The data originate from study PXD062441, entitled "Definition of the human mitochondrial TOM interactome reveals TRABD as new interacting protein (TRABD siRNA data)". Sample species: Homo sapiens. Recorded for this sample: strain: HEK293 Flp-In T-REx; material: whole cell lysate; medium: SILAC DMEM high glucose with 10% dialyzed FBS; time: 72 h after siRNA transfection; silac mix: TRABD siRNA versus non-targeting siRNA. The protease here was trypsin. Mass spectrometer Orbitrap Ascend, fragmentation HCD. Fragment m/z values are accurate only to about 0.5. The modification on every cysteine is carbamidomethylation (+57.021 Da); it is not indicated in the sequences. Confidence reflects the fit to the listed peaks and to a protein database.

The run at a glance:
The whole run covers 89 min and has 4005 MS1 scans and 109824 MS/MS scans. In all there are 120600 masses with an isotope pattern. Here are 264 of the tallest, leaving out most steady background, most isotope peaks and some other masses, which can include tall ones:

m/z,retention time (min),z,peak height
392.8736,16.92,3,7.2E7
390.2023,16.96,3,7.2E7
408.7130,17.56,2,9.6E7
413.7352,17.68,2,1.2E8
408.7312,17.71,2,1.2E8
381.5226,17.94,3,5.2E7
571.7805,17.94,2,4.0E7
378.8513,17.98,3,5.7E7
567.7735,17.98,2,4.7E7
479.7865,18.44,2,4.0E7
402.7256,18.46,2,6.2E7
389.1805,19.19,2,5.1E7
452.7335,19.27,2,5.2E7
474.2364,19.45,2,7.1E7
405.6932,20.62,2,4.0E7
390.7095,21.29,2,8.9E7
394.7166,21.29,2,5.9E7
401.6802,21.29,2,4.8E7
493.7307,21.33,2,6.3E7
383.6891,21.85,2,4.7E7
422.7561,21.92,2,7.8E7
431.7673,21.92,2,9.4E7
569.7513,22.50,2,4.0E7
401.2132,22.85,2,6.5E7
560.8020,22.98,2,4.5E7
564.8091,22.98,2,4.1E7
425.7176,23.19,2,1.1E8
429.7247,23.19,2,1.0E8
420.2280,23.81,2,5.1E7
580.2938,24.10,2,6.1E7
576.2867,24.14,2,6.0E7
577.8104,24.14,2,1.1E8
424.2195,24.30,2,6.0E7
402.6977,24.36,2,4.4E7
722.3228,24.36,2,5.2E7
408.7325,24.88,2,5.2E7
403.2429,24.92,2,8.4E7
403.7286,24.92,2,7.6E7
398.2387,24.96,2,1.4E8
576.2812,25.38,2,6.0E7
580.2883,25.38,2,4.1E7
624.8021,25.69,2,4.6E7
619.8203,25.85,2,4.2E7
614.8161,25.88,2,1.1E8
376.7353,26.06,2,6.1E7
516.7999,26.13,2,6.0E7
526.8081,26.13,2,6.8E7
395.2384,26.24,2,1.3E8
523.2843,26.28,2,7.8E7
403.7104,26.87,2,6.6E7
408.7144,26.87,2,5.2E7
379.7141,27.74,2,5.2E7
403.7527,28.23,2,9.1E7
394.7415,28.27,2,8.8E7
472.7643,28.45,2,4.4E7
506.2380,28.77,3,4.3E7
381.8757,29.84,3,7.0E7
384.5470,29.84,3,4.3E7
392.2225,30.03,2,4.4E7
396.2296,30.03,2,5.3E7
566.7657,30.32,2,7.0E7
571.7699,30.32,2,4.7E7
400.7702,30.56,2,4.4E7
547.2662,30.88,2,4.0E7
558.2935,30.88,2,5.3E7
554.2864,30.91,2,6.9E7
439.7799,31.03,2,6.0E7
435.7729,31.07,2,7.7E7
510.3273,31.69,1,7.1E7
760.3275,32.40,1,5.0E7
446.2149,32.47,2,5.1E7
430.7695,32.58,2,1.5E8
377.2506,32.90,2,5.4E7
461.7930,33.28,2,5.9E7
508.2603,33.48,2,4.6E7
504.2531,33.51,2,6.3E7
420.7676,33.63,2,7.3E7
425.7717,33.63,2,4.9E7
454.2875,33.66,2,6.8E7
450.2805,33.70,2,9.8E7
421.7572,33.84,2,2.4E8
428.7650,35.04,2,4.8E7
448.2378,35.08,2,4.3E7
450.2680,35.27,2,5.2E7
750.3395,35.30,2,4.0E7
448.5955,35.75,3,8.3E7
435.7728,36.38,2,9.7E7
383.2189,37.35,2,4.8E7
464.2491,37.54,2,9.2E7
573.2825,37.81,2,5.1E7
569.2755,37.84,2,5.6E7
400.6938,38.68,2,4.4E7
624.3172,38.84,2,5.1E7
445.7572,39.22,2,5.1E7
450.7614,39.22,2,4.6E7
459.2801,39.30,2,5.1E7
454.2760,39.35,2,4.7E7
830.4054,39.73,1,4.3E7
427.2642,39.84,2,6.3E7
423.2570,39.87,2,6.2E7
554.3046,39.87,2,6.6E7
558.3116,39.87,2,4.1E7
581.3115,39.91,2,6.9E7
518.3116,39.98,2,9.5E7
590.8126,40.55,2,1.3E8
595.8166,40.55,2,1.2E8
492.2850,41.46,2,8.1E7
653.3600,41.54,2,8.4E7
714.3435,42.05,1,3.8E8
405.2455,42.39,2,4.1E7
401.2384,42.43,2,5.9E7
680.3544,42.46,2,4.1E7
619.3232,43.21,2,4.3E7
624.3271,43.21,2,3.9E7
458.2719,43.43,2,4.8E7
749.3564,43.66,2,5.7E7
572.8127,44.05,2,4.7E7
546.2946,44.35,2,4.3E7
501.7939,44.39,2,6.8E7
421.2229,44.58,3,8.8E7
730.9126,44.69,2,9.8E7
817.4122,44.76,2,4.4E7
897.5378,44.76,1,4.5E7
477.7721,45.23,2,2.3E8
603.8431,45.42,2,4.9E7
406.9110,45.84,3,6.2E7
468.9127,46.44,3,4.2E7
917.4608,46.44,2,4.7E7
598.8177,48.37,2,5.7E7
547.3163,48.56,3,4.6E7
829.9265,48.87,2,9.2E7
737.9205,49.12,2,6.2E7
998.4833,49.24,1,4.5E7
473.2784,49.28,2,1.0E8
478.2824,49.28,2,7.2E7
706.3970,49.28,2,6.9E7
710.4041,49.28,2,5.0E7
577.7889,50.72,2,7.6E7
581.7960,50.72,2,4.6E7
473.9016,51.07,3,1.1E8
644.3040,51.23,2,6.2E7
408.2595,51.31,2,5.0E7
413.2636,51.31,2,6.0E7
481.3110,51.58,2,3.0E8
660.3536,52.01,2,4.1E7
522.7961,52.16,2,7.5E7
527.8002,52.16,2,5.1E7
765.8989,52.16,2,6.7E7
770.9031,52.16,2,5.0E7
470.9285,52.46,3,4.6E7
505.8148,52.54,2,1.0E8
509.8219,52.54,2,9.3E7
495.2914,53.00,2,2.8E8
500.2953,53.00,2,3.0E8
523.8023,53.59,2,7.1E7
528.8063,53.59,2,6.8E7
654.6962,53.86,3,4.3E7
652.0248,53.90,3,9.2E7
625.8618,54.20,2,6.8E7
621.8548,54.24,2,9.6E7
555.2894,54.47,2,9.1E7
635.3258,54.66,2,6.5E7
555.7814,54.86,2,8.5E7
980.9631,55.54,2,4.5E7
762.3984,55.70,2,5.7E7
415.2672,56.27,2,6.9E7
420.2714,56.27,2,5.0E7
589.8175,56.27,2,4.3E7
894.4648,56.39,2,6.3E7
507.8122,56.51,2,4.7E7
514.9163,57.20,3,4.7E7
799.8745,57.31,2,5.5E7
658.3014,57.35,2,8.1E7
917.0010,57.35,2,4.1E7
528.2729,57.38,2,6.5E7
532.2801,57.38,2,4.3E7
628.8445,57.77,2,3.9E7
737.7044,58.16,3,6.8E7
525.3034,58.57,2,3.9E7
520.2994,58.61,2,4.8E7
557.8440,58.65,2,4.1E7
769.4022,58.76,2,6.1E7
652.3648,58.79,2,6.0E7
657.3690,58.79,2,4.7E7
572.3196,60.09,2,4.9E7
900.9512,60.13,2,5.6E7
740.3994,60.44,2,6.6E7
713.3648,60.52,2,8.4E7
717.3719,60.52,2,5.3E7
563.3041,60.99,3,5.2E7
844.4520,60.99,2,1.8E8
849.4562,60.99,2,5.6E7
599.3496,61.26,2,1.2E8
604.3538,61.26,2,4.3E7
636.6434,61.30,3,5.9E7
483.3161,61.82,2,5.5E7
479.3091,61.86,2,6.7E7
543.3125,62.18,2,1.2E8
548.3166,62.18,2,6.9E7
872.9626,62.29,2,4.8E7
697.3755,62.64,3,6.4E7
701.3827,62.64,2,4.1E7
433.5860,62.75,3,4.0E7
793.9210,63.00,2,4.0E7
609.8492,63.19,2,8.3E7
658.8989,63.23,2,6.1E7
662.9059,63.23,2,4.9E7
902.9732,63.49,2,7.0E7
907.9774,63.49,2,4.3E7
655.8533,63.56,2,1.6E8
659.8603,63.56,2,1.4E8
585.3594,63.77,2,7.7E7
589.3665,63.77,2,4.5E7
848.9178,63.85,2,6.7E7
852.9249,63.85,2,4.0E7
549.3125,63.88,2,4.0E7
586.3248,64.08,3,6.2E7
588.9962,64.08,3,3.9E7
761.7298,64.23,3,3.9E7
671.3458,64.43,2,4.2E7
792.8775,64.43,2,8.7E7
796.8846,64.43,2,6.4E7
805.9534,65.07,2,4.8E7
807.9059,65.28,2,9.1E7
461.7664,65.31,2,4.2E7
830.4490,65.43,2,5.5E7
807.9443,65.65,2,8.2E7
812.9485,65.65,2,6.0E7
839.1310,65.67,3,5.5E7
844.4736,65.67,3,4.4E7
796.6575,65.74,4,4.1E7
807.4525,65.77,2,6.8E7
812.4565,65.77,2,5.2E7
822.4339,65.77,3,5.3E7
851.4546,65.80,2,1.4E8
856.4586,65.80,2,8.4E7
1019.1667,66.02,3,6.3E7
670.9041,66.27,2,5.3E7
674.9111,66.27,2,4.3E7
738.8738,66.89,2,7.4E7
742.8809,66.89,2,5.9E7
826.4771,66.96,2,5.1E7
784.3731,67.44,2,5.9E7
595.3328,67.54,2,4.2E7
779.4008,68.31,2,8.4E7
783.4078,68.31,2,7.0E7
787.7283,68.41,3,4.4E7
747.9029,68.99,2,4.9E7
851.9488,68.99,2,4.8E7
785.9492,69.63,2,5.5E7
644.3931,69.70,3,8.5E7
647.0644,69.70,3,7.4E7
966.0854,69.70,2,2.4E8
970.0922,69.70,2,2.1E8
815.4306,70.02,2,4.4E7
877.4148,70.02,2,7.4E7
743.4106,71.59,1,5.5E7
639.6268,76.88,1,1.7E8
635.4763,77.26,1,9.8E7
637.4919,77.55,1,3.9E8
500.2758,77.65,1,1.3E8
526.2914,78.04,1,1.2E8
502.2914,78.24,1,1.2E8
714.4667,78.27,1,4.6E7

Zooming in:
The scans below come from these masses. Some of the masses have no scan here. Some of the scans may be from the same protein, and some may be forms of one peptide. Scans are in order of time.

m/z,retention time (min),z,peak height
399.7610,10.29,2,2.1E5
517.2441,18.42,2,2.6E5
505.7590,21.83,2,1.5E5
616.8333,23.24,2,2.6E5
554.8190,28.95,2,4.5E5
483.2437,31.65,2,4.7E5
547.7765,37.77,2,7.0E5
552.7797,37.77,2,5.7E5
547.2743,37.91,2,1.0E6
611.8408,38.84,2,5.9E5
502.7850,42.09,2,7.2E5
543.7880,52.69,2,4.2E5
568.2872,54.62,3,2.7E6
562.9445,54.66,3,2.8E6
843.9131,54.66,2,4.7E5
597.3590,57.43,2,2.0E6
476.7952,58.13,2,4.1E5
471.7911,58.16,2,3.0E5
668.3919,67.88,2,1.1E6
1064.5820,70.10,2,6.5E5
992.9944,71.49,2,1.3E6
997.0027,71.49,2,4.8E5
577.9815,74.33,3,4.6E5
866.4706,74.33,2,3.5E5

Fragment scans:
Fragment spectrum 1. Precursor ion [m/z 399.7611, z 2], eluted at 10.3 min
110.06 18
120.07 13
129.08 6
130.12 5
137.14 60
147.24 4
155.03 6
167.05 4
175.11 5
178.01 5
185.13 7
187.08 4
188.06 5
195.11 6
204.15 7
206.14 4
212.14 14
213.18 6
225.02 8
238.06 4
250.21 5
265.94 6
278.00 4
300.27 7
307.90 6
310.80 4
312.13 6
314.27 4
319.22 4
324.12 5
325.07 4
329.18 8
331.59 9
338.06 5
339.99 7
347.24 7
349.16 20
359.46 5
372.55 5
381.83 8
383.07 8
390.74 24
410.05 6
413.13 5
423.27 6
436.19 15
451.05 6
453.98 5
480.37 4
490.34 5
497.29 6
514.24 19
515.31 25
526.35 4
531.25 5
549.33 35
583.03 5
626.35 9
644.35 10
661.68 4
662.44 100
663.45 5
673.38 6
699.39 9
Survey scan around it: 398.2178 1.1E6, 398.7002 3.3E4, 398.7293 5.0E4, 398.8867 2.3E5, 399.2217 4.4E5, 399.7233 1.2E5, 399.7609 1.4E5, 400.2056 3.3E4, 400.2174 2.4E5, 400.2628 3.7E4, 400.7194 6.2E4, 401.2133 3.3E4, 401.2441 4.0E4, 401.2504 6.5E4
Marked peaks:
155.03: y1
212.14: y2
349.16: y3
436.19: y4
549.33: y5
662.44: y6
331.59: y6^2
250.21: b2
644.35: b6
137.14: y1-18
195.11: y2-17
531.25: y5-18
626.35: b6-18
390.74: p-18^2
110.06: immonium H
663.45: y6 iso1
Likeliest peptide: K[Label:13C(6)15N(2)]LLSHGK[Label:13C(6)15N(2)] (99%)
Source protein: Large ribosomal subunit protein eL6 (RPL6, Q02878)

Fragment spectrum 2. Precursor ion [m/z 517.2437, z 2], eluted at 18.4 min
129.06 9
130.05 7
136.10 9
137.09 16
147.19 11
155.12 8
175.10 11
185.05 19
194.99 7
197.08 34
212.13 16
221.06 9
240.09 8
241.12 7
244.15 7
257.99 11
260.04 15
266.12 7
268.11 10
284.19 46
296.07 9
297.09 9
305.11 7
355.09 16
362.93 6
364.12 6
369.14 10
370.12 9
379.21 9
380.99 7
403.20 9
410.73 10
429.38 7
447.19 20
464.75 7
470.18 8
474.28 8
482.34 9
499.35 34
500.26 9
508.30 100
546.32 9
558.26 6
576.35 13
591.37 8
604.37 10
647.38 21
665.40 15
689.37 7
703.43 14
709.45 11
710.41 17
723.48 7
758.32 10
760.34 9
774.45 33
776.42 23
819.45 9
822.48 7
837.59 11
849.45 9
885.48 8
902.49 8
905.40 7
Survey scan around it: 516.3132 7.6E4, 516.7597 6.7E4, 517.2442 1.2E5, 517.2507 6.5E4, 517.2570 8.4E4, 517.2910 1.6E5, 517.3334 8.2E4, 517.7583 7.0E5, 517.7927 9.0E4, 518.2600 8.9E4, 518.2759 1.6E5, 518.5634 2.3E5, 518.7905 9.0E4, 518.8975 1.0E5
Marked peaks:
185.05: y1
284.19: y2
447.19: y3
576.35: y4
647.38: y5
776.42: y6
905.40: y7
257.99: b2
849.45: b7
266.12: y2-18
429.38: y3-18
558.26: y4-18
758.32: y6-18
240.09: b2-18
369.14: b3-18
508.30: p-18^2
136.10: immonium Y
Likeliest peptide: QEEAEYVR[Label:13C(6)15N(4)] (99%)
Source protein: Adapter molecule crk (CRK, P46108)

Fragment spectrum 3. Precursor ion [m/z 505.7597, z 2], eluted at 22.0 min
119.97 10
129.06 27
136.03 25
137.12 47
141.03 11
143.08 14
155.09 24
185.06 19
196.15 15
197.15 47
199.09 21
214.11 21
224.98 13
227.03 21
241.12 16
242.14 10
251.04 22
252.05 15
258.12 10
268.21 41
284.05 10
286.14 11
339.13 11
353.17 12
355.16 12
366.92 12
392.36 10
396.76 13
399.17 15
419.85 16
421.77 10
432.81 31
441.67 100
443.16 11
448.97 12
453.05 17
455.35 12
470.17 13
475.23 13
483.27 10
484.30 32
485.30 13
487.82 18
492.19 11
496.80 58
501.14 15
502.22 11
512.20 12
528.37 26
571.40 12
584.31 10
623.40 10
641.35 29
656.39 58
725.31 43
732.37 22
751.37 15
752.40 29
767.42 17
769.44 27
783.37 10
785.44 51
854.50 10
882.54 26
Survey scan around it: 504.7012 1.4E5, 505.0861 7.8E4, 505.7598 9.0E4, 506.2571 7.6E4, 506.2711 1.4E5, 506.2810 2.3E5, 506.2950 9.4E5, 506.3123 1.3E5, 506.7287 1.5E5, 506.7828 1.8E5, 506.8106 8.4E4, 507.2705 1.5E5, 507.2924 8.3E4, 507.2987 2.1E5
Marked peaks:
185.06: y1
286.14: y2
399.17: y3
528.37: y4
656.39: y5
785.44: y6
882.54: y7
441.67: y7^2
129.06: b2
355.16: b4
483.27: b5
725.31: b7
268.21: y2-18
767.42: y6-18
496.80: p-18^2
Likeliest peptide: AGPEQELTR[Label:13C(6)15N(4)] (99%)
Source protein: Conserved oligomeric Golgi complex subunit 7 (COG7, P83436)

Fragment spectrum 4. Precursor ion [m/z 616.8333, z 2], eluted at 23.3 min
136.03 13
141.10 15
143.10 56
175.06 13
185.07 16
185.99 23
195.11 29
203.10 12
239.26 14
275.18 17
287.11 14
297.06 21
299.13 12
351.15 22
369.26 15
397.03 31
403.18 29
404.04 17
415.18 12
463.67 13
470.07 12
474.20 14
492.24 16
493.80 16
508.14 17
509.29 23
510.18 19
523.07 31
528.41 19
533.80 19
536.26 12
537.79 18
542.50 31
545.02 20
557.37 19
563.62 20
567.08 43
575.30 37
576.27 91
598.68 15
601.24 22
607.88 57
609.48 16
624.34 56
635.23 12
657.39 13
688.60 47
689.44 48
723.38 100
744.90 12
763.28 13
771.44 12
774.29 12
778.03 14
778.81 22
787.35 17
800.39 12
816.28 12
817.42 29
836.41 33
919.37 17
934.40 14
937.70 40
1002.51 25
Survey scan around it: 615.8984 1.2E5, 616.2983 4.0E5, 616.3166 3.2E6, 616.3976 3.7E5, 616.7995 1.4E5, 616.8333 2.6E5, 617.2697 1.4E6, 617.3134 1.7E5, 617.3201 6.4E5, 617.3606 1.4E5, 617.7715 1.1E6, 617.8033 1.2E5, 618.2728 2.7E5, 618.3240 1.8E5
Marked peaks:
185.07: y1
369.26: y3
470.07: y4
567.08: y5
624.34: y6
723.38: y7
836.41: y8
937.70: y9
537.79: y10^2
397.03: b4
609.48: b6
763.28: b8
351.15: y3-18
141.10: b2-18
492.24: b5-18
607.88: p-18^2
Likeliest peptide: SAHTLVGPTPSR[Label:13C(6)15N(4)] (99%)
Source protein: Isoform 3 of Treacle protein (TCOF1, Q13428-3)

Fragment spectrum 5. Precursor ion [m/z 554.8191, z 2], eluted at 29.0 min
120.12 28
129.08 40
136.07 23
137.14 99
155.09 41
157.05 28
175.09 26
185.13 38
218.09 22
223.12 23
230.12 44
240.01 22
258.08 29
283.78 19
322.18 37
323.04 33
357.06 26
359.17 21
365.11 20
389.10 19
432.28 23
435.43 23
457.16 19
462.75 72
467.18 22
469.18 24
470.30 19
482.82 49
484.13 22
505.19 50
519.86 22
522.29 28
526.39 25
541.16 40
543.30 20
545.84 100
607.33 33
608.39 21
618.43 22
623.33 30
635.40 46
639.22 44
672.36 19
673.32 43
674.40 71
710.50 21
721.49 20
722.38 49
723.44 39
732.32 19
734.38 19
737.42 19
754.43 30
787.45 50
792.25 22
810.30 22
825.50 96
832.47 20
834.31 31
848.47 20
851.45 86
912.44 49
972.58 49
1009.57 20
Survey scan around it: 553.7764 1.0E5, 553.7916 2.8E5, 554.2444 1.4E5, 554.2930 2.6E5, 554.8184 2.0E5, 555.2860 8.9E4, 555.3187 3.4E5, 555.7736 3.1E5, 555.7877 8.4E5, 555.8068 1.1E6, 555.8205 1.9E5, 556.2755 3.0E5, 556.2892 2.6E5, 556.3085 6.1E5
Marked peaks:
155.09: y1
469.18: y4
526.39: y5
639.22: y6
825.50: y8
972.58: y9
137.14: y1-18
737.42: b7-17 or y7-17
754.43: y7 or b7
545.84: p-18^2
120.12: immonium F
Likeliest peptide: K[Label:13C(6)15N(2)]FADIGNTVK[Label:13C(6)15N(2)] (99%)
Source protein: Uridine 5'-monophosphate synthase (UMPS, P11172)

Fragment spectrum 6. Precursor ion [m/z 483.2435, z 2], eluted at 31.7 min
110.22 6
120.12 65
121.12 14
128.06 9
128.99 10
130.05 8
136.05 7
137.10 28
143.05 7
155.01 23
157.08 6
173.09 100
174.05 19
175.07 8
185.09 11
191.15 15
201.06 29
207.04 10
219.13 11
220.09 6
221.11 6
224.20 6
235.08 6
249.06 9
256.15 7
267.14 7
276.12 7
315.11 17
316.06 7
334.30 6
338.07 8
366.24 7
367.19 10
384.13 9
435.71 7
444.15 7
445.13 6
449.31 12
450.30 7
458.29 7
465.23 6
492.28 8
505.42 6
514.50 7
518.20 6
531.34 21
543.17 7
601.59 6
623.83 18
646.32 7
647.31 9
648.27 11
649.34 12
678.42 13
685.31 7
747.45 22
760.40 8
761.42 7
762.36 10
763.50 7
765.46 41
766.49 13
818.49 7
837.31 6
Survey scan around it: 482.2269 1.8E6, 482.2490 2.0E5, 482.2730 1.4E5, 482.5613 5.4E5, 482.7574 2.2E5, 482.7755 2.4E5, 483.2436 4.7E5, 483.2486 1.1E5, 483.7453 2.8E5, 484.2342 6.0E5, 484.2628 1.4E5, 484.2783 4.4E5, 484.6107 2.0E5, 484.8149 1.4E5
Marked peaks:
155.01: y1
256.15: y2
384.13: y3
531.34: y4
678.42: y5
765.46: y6
201.06: b2
137.10: y1-18
366.24: y3-18
367.19: y3-17
747.45: y6-18
173.09: a2
120.12: immonium F
766.49: y6 iso1
Likeliest peptide: AESFFQTK[Label:13C(6)15N(2)] (99%)
Source protein: Acylamino-acid-releasing enzyme (APEH, P13798)

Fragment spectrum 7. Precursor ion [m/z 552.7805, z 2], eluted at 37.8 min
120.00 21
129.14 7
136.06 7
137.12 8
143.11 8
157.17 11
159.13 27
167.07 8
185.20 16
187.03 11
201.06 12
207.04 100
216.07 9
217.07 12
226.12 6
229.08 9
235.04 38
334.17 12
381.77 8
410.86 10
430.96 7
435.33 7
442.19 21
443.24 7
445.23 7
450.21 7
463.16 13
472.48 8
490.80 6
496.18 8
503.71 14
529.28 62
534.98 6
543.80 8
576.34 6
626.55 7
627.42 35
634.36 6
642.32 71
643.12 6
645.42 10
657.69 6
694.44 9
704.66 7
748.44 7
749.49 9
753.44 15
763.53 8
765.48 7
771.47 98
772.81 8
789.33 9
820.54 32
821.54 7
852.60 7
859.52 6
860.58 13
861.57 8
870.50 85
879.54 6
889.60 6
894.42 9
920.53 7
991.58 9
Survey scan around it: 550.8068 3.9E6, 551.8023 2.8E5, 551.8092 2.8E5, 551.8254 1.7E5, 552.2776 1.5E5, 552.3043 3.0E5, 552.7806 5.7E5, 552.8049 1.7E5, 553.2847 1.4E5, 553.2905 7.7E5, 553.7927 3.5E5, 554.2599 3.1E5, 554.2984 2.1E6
Marked peaks:
185.20: y1
442.19: y4
529.28: y5
642.32: y6
771.47: y7
870.50: y8
235.04: b2
334.17: b3
463.16: b4
576.34: b5
920.53: b9
167.07: y1-18
753.44: y7-18
217.07: b2-18
445.23: b4-18
207.04: a2
435.33: a4
543.80: p-18^2
120.00: immonium F
443.24: y4 iso1
643.12: y6 iso1
Likeliest peptide: SFVELSGAER[Label:13C(6)15N(4)] (99%)
Source protein: Nuclear pore complex protein Nup160 (NUP160, Q12769)

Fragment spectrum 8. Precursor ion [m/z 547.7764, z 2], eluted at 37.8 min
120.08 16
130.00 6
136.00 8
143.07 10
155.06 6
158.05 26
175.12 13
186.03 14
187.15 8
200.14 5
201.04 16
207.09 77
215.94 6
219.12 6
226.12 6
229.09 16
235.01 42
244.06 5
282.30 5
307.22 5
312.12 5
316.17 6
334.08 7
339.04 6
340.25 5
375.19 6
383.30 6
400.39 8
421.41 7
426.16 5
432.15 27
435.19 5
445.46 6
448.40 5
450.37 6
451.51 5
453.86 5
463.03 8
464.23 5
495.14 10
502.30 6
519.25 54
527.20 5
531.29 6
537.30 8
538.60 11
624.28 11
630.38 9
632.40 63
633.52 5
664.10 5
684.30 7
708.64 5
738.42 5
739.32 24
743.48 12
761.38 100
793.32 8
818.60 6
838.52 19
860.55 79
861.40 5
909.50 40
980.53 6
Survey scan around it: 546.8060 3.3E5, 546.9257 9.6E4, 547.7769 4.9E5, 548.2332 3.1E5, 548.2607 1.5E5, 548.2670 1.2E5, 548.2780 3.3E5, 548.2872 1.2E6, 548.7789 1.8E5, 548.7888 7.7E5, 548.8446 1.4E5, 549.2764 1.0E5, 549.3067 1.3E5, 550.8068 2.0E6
Compared with scan 7, the neutral mass is about 10.01 Da lighter. Recurring here: that scan's b2, b3 and b4. Shifted by that mass: scan 7's y1 to 175.12, y4 to 432.15, y5 to 519.25, y6 to 632.40, y7 to 761.38.
Marked peaks:
175.12: y1
375.19: y3
432.15: y4
519.25: y5
632.40: y6
761.38: y7
860.55: y8
235.01: b2
334.08: b3
463.03: b4
158.05: y1-17
502.30: y5-17
743.48: y7-18
316.17: b3-18
207.09: a2
435.19: a4
538.60: p-18^2
120.08: immonium F
633.52: y6 iso1
861.40: y8 iso1
Likeliest peptide: SFVELSGAER (99%)
Source protein: Nuclear pore complex protein Nup160 (NUP160, Q12769)

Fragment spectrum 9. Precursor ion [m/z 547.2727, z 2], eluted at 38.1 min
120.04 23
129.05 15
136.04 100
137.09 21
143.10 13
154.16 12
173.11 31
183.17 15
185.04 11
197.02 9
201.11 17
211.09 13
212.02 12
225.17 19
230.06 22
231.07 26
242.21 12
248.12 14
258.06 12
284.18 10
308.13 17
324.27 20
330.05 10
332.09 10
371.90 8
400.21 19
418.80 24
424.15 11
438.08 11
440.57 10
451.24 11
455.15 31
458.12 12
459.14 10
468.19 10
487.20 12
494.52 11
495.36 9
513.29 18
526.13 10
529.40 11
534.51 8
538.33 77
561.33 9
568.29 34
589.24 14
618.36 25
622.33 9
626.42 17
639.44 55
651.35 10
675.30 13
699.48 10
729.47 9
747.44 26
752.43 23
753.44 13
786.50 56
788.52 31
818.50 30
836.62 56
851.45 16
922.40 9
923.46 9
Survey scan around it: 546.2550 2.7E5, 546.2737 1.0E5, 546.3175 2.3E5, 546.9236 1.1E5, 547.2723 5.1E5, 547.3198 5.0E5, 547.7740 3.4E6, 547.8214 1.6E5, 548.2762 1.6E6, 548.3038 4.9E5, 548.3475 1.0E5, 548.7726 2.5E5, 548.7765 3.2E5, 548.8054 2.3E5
Marked peaks:
284.18: y2
568.29: y5
639.44: y6
786.50: y7
308.13: b3
526.13: b5
922.40: b9-17
455.15: y4 or b4
538.33: p-18^2
120.04: immonium F
136.04: immonium Y
Likeliest peptide: SGYFALGNEK[Label:13C(6)15N(2)] (99%)
Source protein: U3 small nucleolar RNA-associated protein 18 homolog (UTP18, Q9Y5J1)

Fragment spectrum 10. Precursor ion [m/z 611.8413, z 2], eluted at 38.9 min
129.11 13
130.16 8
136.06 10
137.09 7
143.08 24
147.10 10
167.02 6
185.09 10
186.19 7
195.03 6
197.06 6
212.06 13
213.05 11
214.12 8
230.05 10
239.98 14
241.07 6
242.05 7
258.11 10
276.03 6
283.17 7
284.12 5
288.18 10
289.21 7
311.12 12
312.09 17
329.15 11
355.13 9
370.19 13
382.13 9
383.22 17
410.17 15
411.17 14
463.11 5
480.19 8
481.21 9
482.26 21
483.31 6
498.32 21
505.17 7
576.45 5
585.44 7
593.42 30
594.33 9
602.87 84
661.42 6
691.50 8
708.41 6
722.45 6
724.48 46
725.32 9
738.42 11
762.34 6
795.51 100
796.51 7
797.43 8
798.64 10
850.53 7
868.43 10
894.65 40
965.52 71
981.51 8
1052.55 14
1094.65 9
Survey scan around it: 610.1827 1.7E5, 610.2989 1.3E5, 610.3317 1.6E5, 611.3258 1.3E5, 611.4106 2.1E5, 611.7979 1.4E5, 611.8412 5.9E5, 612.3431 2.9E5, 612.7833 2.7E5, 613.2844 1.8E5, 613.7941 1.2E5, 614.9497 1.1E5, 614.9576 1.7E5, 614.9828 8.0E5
Marked peaks:
185.09: y1
370.19: y3
498.32: y4
724.48: y6
795.51: y7
894.65: y8
965.52: y9
1094.65: y10
258.11: b2
329.15: b3
480.19: y4-18
311.12: b3-18
312.09: b3-17
410.17: b4-18
482.26: b5-17
708.41: b7-17
230.05: a2
481.21: y4-17 or b5-18
602.87: p-18^2
725.32: y6 iso1
796.51: y7 iso1
Likeliest peptide: QEAVALLQGQR[Label:13C(6)15N(4)] (99%)
Source protein: Adapter molecule crk (CRK, P46108)

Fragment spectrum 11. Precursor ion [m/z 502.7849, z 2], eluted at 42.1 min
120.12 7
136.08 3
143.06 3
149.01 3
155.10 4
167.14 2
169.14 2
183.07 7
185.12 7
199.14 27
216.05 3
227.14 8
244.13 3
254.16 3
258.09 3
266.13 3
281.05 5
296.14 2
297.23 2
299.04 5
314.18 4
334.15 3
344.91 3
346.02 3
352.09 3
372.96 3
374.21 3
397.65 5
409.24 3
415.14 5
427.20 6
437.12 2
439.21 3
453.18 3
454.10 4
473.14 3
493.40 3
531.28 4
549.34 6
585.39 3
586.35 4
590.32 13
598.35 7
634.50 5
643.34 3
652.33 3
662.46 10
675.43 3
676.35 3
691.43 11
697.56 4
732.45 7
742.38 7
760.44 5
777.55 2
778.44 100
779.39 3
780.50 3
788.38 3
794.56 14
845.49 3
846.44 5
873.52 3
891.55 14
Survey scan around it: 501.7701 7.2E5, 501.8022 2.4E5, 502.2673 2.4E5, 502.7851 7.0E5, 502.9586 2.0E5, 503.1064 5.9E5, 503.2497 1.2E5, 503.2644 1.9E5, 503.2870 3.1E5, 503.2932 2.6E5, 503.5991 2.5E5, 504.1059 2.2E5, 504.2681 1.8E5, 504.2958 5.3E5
Marked peaks:
185.12: y1
427.20: y3
590.32: y4
778.44: y6
891.55: y7
227.14: b2
167.14: y1-18
409.24: y3-18
760.44: y6-18
873.52: y7-18
199.14: a2
691.43: b6 or y5
136.08: immonium Y
779.39: y6 iso1
Likeliest peptide: LLSTYLER[Label:13C(6)15N(4)] (99%)
Source protein: Nuclear pore complex protein Nup160 (NUP160, Q12769)

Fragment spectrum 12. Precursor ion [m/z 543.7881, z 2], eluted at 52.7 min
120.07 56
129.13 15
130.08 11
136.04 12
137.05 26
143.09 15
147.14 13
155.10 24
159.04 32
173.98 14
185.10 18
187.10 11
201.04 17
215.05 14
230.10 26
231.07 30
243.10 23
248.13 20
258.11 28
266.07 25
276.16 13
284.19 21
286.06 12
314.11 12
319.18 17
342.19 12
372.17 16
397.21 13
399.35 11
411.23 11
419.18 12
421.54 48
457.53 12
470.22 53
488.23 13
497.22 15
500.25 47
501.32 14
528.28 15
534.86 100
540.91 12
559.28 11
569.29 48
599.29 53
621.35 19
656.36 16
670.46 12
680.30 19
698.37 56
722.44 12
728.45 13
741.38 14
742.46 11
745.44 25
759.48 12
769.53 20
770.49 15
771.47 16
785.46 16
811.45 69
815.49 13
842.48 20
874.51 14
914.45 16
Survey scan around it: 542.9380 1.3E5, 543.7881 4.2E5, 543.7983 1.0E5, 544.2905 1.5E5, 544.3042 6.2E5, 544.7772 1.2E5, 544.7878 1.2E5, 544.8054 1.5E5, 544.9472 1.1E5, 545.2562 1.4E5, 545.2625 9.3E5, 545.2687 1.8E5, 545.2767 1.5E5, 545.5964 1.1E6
Marked peaks:
155.10: y1
284.19: y2
470.22: y3
569.29: y4
698.37: y5
811.45: y6
276.16: b2
680.30: y5-18
258.11: b2-18
372.17: b3-17
500.25: b4-18
599.29: b5-18
785.46: b6-18
914.45: b7-18
248.13: a2
534.86: p-18^2
120.07: immonium F
159.04: immonium W
501.32: b4-18 iso1
Likeliest peptide: QFLEVWEK[Label:13C(6)15N(2)] (99%)
Source protein: Acylamino-acid-releasing enzyme (APEH, P13798)

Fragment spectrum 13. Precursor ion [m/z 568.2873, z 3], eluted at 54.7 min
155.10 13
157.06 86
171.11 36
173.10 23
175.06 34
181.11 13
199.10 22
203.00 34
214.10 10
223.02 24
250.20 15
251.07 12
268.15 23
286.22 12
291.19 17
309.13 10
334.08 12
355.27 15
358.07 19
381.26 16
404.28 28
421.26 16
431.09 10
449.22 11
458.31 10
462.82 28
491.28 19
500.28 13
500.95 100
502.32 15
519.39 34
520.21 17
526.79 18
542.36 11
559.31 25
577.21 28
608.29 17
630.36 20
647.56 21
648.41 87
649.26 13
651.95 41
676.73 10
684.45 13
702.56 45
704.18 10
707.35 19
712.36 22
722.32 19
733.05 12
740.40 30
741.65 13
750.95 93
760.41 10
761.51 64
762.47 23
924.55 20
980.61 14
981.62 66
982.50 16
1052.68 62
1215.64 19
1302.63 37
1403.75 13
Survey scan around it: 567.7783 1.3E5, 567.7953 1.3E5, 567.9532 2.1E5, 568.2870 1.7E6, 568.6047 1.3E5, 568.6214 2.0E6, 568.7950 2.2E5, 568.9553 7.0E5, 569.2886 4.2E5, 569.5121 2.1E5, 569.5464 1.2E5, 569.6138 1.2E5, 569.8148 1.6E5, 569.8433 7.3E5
Marked peaks:
155.10: y1
291.19: y2
404.28: y3
519.39: y4
648.41: y5
761.51: y6
924.55: y7
309.13: y7^3
981.62: y8
491.28: y8^2
1052.68: y9
526.79: y9^2
1215.64: y10
608.29: y10^2
1302.63: y11
651.95: y11^2
1403.75: y12
702.56: y12^2
750.95: y13^2
500.95: y13^3
203.00: b2
722.32: b7
502.32: y4-17
630.36: y5-18
175.06: a2
381.26: y6^2 or b8-18^2
462.82: y7^2 or b9-18^2
649.26: y5 iso1
762.47: y6 iso1
982.50: y8 iso1
Likeliest peptide: SDPTSYAGYIEDLK[Label:13C(6)15N(2)]K[Label:13C(6)15N(2)] (99%)
Source protein: Sodium/potassium-transporting ATPase subunit beta-3 (ATP1B3, P54709)

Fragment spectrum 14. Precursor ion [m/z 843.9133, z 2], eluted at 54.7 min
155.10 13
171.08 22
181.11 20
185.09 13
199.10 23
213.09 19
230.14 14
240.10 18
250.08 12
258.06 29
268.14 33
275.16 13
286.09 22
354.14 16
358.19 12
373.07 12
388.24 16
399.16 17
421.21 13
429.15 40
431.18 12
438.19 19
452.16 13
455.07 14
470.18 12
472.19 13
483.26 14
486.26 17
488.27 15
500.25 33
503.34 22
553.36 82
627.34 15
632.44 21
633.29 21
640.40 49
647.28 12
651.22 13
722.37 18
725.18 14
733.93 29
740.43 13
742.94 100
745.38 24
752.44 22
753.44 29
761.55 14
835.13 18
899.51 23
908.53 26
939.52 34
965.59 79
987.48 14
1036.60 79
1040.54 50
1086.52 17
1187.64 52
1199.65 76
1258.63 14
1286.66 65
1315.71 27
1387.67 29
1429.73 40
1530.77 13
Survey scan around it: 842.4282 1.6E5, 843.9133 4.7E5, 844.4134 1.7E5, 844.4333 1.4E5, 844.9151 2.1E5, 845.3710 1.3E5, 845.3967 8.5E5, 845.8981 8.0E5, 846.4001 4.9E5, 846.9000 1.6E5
Compared with scan 13, the neutral mass is about 16.03 Da lighter. Shared peaks include that scan's b7. Moved by the same mass: scan 13's y2 to 275.16, y3 to 388.24, y4 to 503.34, y5 to 632.44, y6 to 745.38.
Marked peaks:
275.16: y2
388.24: y3
503.34: y4
632.44: y5
745.38: y6
908.53: y7
455.07: y7^2
965.59: y8
483.26: y8^2
1036.60: y9
1199.65: y10
1286.66: y11
1387.67: y12
742.94: y13^2
488.27: b5
651.22: b6
722.37: b7
486.26: y4-17
185.09: b2-18
470.18: b5-18
835.13: p-18^2
Likeliest peptide: SDPTSYAGYIEDLKK (99%)
Source protein: Sodium/potassium-transporting ATPase subunit beta-3 (ATP1B3, P54709)

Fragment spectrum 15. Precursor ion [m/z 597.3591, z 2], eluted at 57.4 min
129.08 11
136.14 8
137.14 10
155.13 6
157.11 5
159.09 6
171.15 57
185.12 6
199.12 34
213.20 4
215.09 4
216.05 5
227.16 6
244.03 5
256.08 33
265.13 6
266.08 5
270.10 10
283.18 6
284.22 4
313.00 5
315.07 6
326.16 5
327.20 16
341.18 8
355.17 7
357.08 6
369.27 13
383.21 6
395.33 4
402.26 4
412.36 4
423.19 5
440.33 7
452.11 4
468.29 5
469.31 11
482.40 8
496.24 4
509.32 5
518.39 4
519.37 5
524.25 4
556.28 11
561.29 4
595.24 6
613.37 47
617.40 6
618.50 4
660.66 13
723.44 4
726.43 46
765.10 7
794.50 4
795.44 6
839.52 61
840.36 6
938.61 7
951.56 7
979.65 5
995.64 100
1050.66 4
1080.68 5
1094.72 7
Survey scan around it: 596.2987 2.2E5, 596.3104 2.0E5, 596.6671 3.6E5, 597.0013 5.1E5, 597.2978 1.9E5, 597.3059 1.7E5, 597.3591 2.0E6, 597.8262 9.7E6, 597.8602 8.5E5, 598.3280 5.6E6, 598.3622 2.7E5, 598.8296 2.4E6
Marked peaks:
155.13: y1
283.18: y2
469.31: y3
556.28: y4
613.37: y5
726.43: y6
839.52: y7
938.61: y8
995.64: y9
1094.72: y10
199.12: b2
256.08: b3
355.17: b4
468.29: b5
137.14: y1-18
265.13: y2-18
595.24: y5-18
171.15: a2
327.20: a4
440.33: a5
159.09: immonium W
840.36: y7 iso1
Likeliest peptide: VVGVLLGSWQK[Label:13C(6)15N(2)] (99%)
Source protein: 26S proteasome non-ATPase regulatory subunit 7 (PSMD7, P51665)

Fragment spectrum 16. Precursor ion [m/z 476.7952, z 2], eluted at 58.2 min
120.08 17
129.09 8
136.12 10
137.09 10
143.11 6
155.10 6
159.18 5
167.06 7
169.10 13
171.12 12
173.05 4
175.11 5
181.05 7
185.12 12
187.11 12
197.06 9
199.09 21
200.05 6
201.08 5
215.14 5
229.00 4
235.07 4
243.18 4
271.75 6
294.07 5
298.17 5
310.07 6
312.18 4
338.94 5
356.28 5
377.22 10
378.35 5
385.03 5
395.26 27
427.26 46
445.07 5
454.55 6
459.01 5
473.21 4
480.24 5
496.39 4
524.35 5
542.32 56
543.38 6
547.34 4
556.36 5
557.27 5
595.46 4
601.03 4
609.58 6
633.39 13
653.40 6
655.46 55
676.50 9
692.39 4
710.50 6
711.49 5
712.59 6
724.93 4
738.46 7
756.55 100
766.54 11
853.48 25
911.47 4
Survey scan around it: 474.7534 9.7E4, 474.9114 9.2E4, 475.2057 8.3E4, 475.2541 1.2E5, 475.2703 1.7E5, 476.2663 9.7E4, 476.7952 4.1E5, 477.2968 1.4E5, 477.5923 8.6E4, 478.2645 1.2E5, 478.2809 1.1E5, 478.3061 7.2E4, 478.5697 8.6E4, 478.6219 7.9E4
Marked peaks:
185.12: y1
395.26: y3
542.32: y4
655.46: y5
756.55: y6
853.48: y7
427.26: y7^2
197.06: b2
377.22: y3-18
524.35: y4-18
738.46: y6-18
169.10: a2
120.08: immonium F
543.38: y4 iso1
Likeliest peptide: VPTIFPLR[Label:13C(6)15N(4)] (99%)
Source protein: THAP domain-containing protein 11 (THAP11, Q96EK4)

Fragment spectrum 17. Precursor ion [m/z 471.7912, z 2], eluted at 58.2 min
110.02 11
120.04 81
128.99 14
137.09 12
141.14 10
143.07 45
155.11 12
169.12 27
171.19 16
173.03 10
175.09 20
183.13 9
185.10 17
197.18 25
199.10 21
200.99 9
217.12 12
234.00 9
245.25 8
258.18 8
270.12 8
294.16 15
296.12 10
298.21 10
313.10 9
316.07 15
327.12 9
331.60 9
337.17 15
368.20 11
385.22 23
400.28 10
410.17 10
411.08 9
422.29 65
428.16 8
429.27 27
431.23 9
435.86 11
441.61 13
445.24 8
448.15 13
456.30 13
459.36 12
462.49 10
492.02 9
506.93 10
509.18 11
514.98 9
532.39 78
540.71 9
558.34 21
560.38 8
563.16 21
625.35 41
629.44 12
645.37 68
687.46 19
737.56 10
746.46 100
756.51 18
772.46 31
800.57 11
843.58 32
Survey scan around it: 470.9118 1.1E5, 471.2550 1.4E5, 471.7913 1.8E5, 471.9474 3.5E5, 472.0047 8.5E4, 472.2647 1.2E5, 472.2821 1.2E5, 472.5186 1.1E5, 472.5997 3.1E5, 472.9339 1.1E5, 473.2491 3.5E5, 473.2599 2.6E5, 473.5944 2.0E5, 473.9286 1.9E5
Against scan 16, this peptide measures about 10.01 Da lighter. Shared peaks include that scan's b2. Moved by the same mass: that scan's y1 to 175.09, y3 to 385.22, y4 to 532.39, y5 to 645.37, y6 to 746.46.
Marked peaks:
175.09: y1
385.22: y3
532.39: y4
645.37: y5
746.46: y6
843.58: y7
422.29: y7^2
197.18: b2
298.21: b3
558.34: b5
368.20: y3-17
169.12: a2
270.12: a3 or y2-18
120.04: immonium F
Likeliest peptide: VPTIFPLR (99%)
Source protein: THAP domain-containing protein 11 (THAP11, Q96EK4)

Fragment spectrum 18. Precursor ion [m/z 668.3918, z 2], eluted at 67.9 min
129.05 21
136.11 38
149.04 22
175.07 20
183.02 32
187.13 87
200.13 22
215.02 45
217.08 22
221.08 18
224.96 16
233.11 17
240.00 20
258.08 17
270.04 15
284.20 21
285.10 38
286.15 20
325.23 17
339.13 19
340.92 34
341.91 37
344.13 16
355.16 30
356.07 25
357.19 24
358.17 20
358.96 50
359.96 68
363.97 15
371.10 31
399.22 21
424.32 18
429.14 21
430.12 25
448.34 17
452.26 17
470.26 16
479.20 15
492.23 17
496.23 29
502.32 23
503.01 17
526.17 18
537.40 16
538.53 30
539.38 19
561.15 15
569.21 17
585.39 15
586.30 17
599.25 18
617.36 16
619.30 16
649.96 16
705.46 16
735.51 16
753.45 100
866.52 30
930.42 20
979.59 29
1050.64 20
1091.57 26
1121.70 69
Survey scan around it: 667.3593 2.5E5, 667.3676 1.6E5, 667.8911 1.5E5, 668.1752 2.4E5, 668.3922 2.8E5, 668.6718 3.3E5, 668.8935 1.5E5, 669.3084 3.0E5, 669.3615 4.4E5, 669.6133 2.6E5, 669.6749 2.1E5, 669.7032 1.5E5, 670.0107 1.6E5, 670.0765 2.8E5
Marked peaks:
270.04: y2
496.23: y4
753.45: y6
866.52: y7
979.59: y8
1050.64: y9
1121.70: y10
215.02: b2
286.15: b3
357.19: b4
470.26: b5
339.13: b4-18
452.26: b5-18
187.13: a2
Likeliest peptide: TIAALLPCLLDK[Label:13C(6)15N(2)] (99%)
Source protein: Proteasome adapter and scaffold protein ECM29 (ECPAS, Q5VYK3)

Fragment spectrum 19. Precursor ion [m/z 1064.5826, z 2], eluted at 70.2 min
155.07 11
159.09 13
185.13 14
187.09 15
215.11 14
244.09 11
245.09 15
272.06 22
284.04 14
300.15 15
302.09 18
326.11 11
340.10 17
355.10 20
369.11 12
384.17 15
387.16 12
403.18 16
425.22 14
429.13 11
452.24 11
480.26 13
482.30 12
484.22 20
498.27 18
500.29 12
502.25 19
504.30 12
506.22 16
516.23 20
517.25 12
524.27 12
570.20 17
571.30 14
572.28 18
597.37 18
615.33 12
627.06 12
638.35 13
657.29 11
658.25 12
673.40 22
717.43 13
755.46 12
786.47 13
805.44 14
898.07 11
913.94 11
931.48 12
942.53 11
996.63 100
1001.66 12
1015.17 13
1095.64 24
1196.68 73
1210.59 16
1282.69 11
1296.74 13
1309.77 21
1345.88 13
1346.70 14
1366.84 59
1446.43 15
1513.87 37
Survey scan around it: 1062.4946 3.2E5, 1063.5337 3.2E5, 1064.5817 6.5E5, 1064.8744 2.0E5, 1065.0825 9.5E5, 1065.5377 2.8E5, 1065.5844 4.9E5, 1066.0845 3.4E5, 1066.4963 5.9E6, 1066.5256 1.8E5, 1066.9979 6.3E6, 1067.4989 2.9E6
Marked peaks:
155.07: y1
384.17: y4
572.28: y6
673.40: y7
786.47: y8
996.63: y10
1095.64: y11
1196.68: y12
1309.77: y13
1366.84: y14
1513.87: y15
215.11: b2
272.06: b3
516.23: b5
615.33: b6
498.27: b5-18
597.37: b6-18
187.09: a2
244.09: a3
Likeliest peptide: LTGEDVFGITVPLITSTTGAK[Label:13C(6)15N(2)] (98%)
Source protein: Tyrosine--tRNA ligase, mitochondrial (YARS2, Q9Y2Z4)

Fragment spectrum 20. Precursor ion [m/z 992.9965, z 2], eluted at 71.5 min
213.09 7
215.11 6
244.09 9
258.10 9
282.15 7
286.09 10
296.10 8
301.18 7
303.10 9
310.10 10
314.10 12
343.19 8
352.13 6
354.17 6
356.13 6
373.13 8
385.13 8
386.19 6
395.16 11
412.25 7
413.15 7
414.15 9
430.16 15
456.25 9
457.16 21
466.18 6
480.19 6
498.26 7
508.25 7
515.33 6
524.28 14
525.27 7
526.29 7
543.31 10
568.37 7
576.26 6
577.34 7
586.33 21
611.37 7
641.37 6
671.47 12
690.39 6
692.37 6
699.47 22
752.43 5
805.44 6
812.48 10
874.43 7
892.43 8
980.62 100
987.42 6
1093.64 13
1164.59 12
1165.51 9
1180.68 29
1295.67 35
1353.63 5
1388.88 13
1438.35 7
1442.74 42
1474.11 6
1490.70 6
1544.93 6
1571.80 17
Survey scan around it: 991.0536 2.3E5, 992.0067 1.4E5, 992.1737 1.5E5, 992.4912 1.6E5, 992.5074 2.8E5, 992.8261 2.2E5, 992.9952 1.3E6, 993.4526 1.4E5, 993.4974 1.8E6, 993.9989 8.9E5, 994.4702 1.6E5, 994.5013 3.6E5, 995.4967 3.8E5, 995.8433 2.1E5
Marked peaks:
310.10: y2
457.16: y3
586.33: y4
699.47: y5
812.48: y6
980.62: y8
1093.64: y9
1180.68: y10
1295.67: y11
1442.74: y12
1571.80: y13
286.09: b3
414.15: b4
543.31: b5
690.39: b6
805.44: b7
892.43: b8
568.37: y4-18
526.29: b5-17
874.43: b8-18
987.42: b9-18
258.10: a3
515.33: a5
Likeliest peptide: IGDQEFDSLPALLEFYK (99%)
Source protein: Adapter molecule crk (CRK, P46108)

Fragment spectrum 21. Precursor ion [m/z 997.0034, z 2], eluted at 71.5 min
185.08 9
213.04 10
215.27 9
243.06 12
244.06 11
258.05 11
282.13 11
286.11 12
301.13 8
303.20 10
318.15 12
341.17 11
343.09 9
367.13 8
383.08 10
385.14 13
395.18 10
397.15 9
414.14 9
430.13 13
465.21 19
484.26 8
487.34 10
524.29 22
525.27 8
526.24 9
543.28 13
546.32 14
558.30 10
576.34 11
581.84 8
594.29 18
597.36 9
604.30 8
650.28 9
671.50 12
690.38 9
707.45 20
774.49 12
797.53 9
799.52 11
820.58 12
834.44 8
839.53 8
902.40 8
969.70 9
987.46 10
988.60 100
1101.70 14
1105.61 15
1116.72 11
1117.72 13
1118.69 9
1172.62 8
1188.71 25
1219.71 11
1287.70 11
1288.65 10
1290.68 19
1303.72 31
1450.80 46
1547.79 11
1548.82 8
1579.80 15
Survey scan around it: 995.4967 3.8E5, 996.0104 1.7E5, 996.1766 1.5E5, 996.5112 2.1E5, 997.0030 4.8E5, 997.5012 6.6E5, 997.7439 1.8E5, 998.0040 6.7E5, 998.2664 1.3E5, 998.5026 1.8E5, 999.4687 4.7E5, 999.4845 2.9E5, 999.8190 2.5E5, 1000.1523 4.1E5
Compared with scan 20, this peptide measures about 8.01 Da heavier. Shared peaks include scan 20's b3, b4, b5 and b6. Moved by the same mass: scan 20's y2 to 318.15, y3 to 465.21, y4 to 594.29, y5 to 707.45, y6 to 820.58.
Marked peaks:
318.15: y2
465.21: y3
594.29: y4
707.45: y5
820.58: y6
988.60: y8
1101.70: y9
1188.71: y10
1303.72: y11
1450.80: y12
1579.80: y13
286.11: b3
414.14: b4
543.28: b5
690.38: b6
576.34: y4-18
397.15: b4-17
526.24: b5-17
987.46: b9-18
Likeliest peptide: IGDQEFDSLPALLEFYK[Label:13C(6)15N(2)] (99%)
Source protein: Adapter molecule crk (CRK, P46108)

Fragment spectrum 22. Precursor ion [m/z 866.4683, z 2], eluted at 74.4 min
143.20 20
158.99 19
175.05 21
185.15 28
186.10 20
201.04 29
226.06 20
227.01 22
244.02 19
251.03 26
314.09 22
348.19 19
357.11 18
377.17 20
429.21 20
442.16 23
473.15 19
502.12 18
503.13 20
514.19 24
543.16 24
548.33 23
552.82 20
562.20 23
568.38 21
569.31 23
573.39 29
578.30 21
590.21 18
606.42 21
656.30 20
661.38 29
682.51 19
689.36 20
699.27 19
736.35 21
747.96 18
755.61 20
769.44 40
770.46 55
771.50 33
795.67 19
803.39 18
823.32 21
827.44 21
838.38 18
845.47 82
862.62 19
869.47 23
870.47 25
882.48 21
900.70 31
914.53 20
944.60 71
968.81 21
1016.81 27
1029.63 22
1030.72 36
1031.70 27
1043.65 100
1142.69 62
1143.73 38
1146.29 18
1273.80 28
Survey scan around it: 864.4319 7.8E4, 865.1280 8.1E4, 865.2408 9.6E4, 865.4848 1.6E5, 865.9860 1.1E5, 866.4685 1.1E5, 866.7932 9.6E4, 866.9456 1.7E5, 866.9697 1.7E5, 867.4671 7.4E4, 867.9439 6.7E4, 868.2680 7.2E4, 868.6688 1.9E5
Marked peaks:
185.15: y1
569.31: y5
682.51: y6
845.47: y7
944.60: y8
1043.65: y9
1142.69: y10
1273.80: y11
590.21: b5
689.36: b6
314.09: b3-17
442.16: b4-17
869.47: b8-18
870.47: b8-17
562.20: a5
661.38: a6
1143.73: y10 iso1
Likeliest peptide: TNDQMVVVYLASLIR[Label:13C(6)15N(4)] (99%)
Source protein: 26S proteasome non-ATPase regulatory subunit 7 (PSMD7, P51665)

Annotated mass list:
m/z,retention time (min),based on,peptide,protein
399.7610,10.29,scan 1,K[Label:13C(6)15N(2)]LLSHGK[Label:13C(6)15N(2)],RPL6
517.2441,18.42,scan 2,QEEAEYVR[Label:13C(6)15N(4)],CRK
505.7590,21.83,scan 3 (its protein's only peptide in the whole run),AGPEQELTR[Label:13C(6)15N(4)],COG7 (rests on one peptide)
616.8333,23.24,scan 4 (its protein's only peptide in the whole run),SAHTLVGPTPSR[Label:13C(6)15N(4)],TCOF1 (rests on one peptide)
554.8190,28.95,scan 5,K[Label:13C(6)15N(2)]FADIGNTVK[Label:13C(6)15N(2)],UMPS
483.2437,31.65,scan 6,AESFFQTK[Label:13C(6)15N(2)],APEH
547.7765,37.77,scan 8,SFVELSGAER,NUP160
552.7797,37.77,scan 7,SFVELSGAER[Label:13C(6)15N(4)],NUP160
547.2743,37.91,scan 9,SGYFALGNEK[Label:13C(6)15N(2)],UTP18
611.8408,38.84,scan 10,QEAVALLQGQR[Label:13C(6)15N(4)],CRK
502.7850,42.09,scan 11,LLSTYLER[Label:13C(6)15N(4)],NUP160
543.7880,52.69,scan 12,QFLEVWEK[Label:13C(6)15N(2)],APEH
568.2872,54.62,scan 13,SDPTSYAGYIEDLK[Label:13C(6)15N(2)]K[Label:13C(6)15N(2)],ATP1B3
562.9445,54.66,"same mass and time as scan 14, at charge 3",SDPTSYAGYIEDLKK,ATP1B3
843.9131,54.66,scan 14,SDPTSYAGYIEDLKK,ATP1B3
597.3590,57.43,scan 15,VVGVLLGSWQK[Label:13C(6)15N(2)],PSMD7
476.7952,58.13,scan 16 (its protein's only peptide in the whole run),VPTIFPLR[Label:13C(6)15N(4)],THAP11 (rests on one peptide)
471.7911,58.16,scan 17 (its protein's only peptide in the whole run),VPTIFPLR,THAP11 (rests on one peptide)
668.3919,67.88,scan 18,TIAALLPCLLDK[Label:13C(6)15N(2)],ECPAS
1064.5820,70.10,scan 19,LTGEDVFGITVPLITSTTGAK[Label:13C(6)15N(2)],YARS2
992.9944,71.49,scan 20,IGDQEFDSLPALLEFYK,CRK
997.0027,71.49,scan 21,IGDQEFDSLPALLEFYK[Label:13C(6)15N(2)],CRK
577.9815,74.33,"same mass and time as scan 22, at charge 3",TNDQMVVVYLASLIR[Label:13C(6)15N(4)],PSMD7
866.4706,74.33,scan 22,TNDQMVVVYLASLIR[Label:13C(6)15N(4)],PSMD7

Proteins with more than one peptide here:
- Scans 2, 10, 20 and 21: 3 peptides of Adapter molecule crk (CRK, P46108). These scans cover residues 21-31, 89-105 and 131-138 of its 304 residues.
- Scans 6 and 12: 2 peptides of Acylamino-acid-releasing enzyme (APEH, P13798). These scans cover residues 119-126 and 173-180 of its 732 residues.
- Scans 7, 8 and 11: 2 peptides of Nuclear pore complex protein Nup160 (NUP160, Q12769). These scans cover residues 44-53 and 1291-1298 of its 1436 residues.
- Scans 15 and 22: 2 peptides of 26S proteasome non-ATPase regulatory subunit 7 (PSMD7, P51665). These scans cover residues 35-45 and 253-267 of its 324 residues.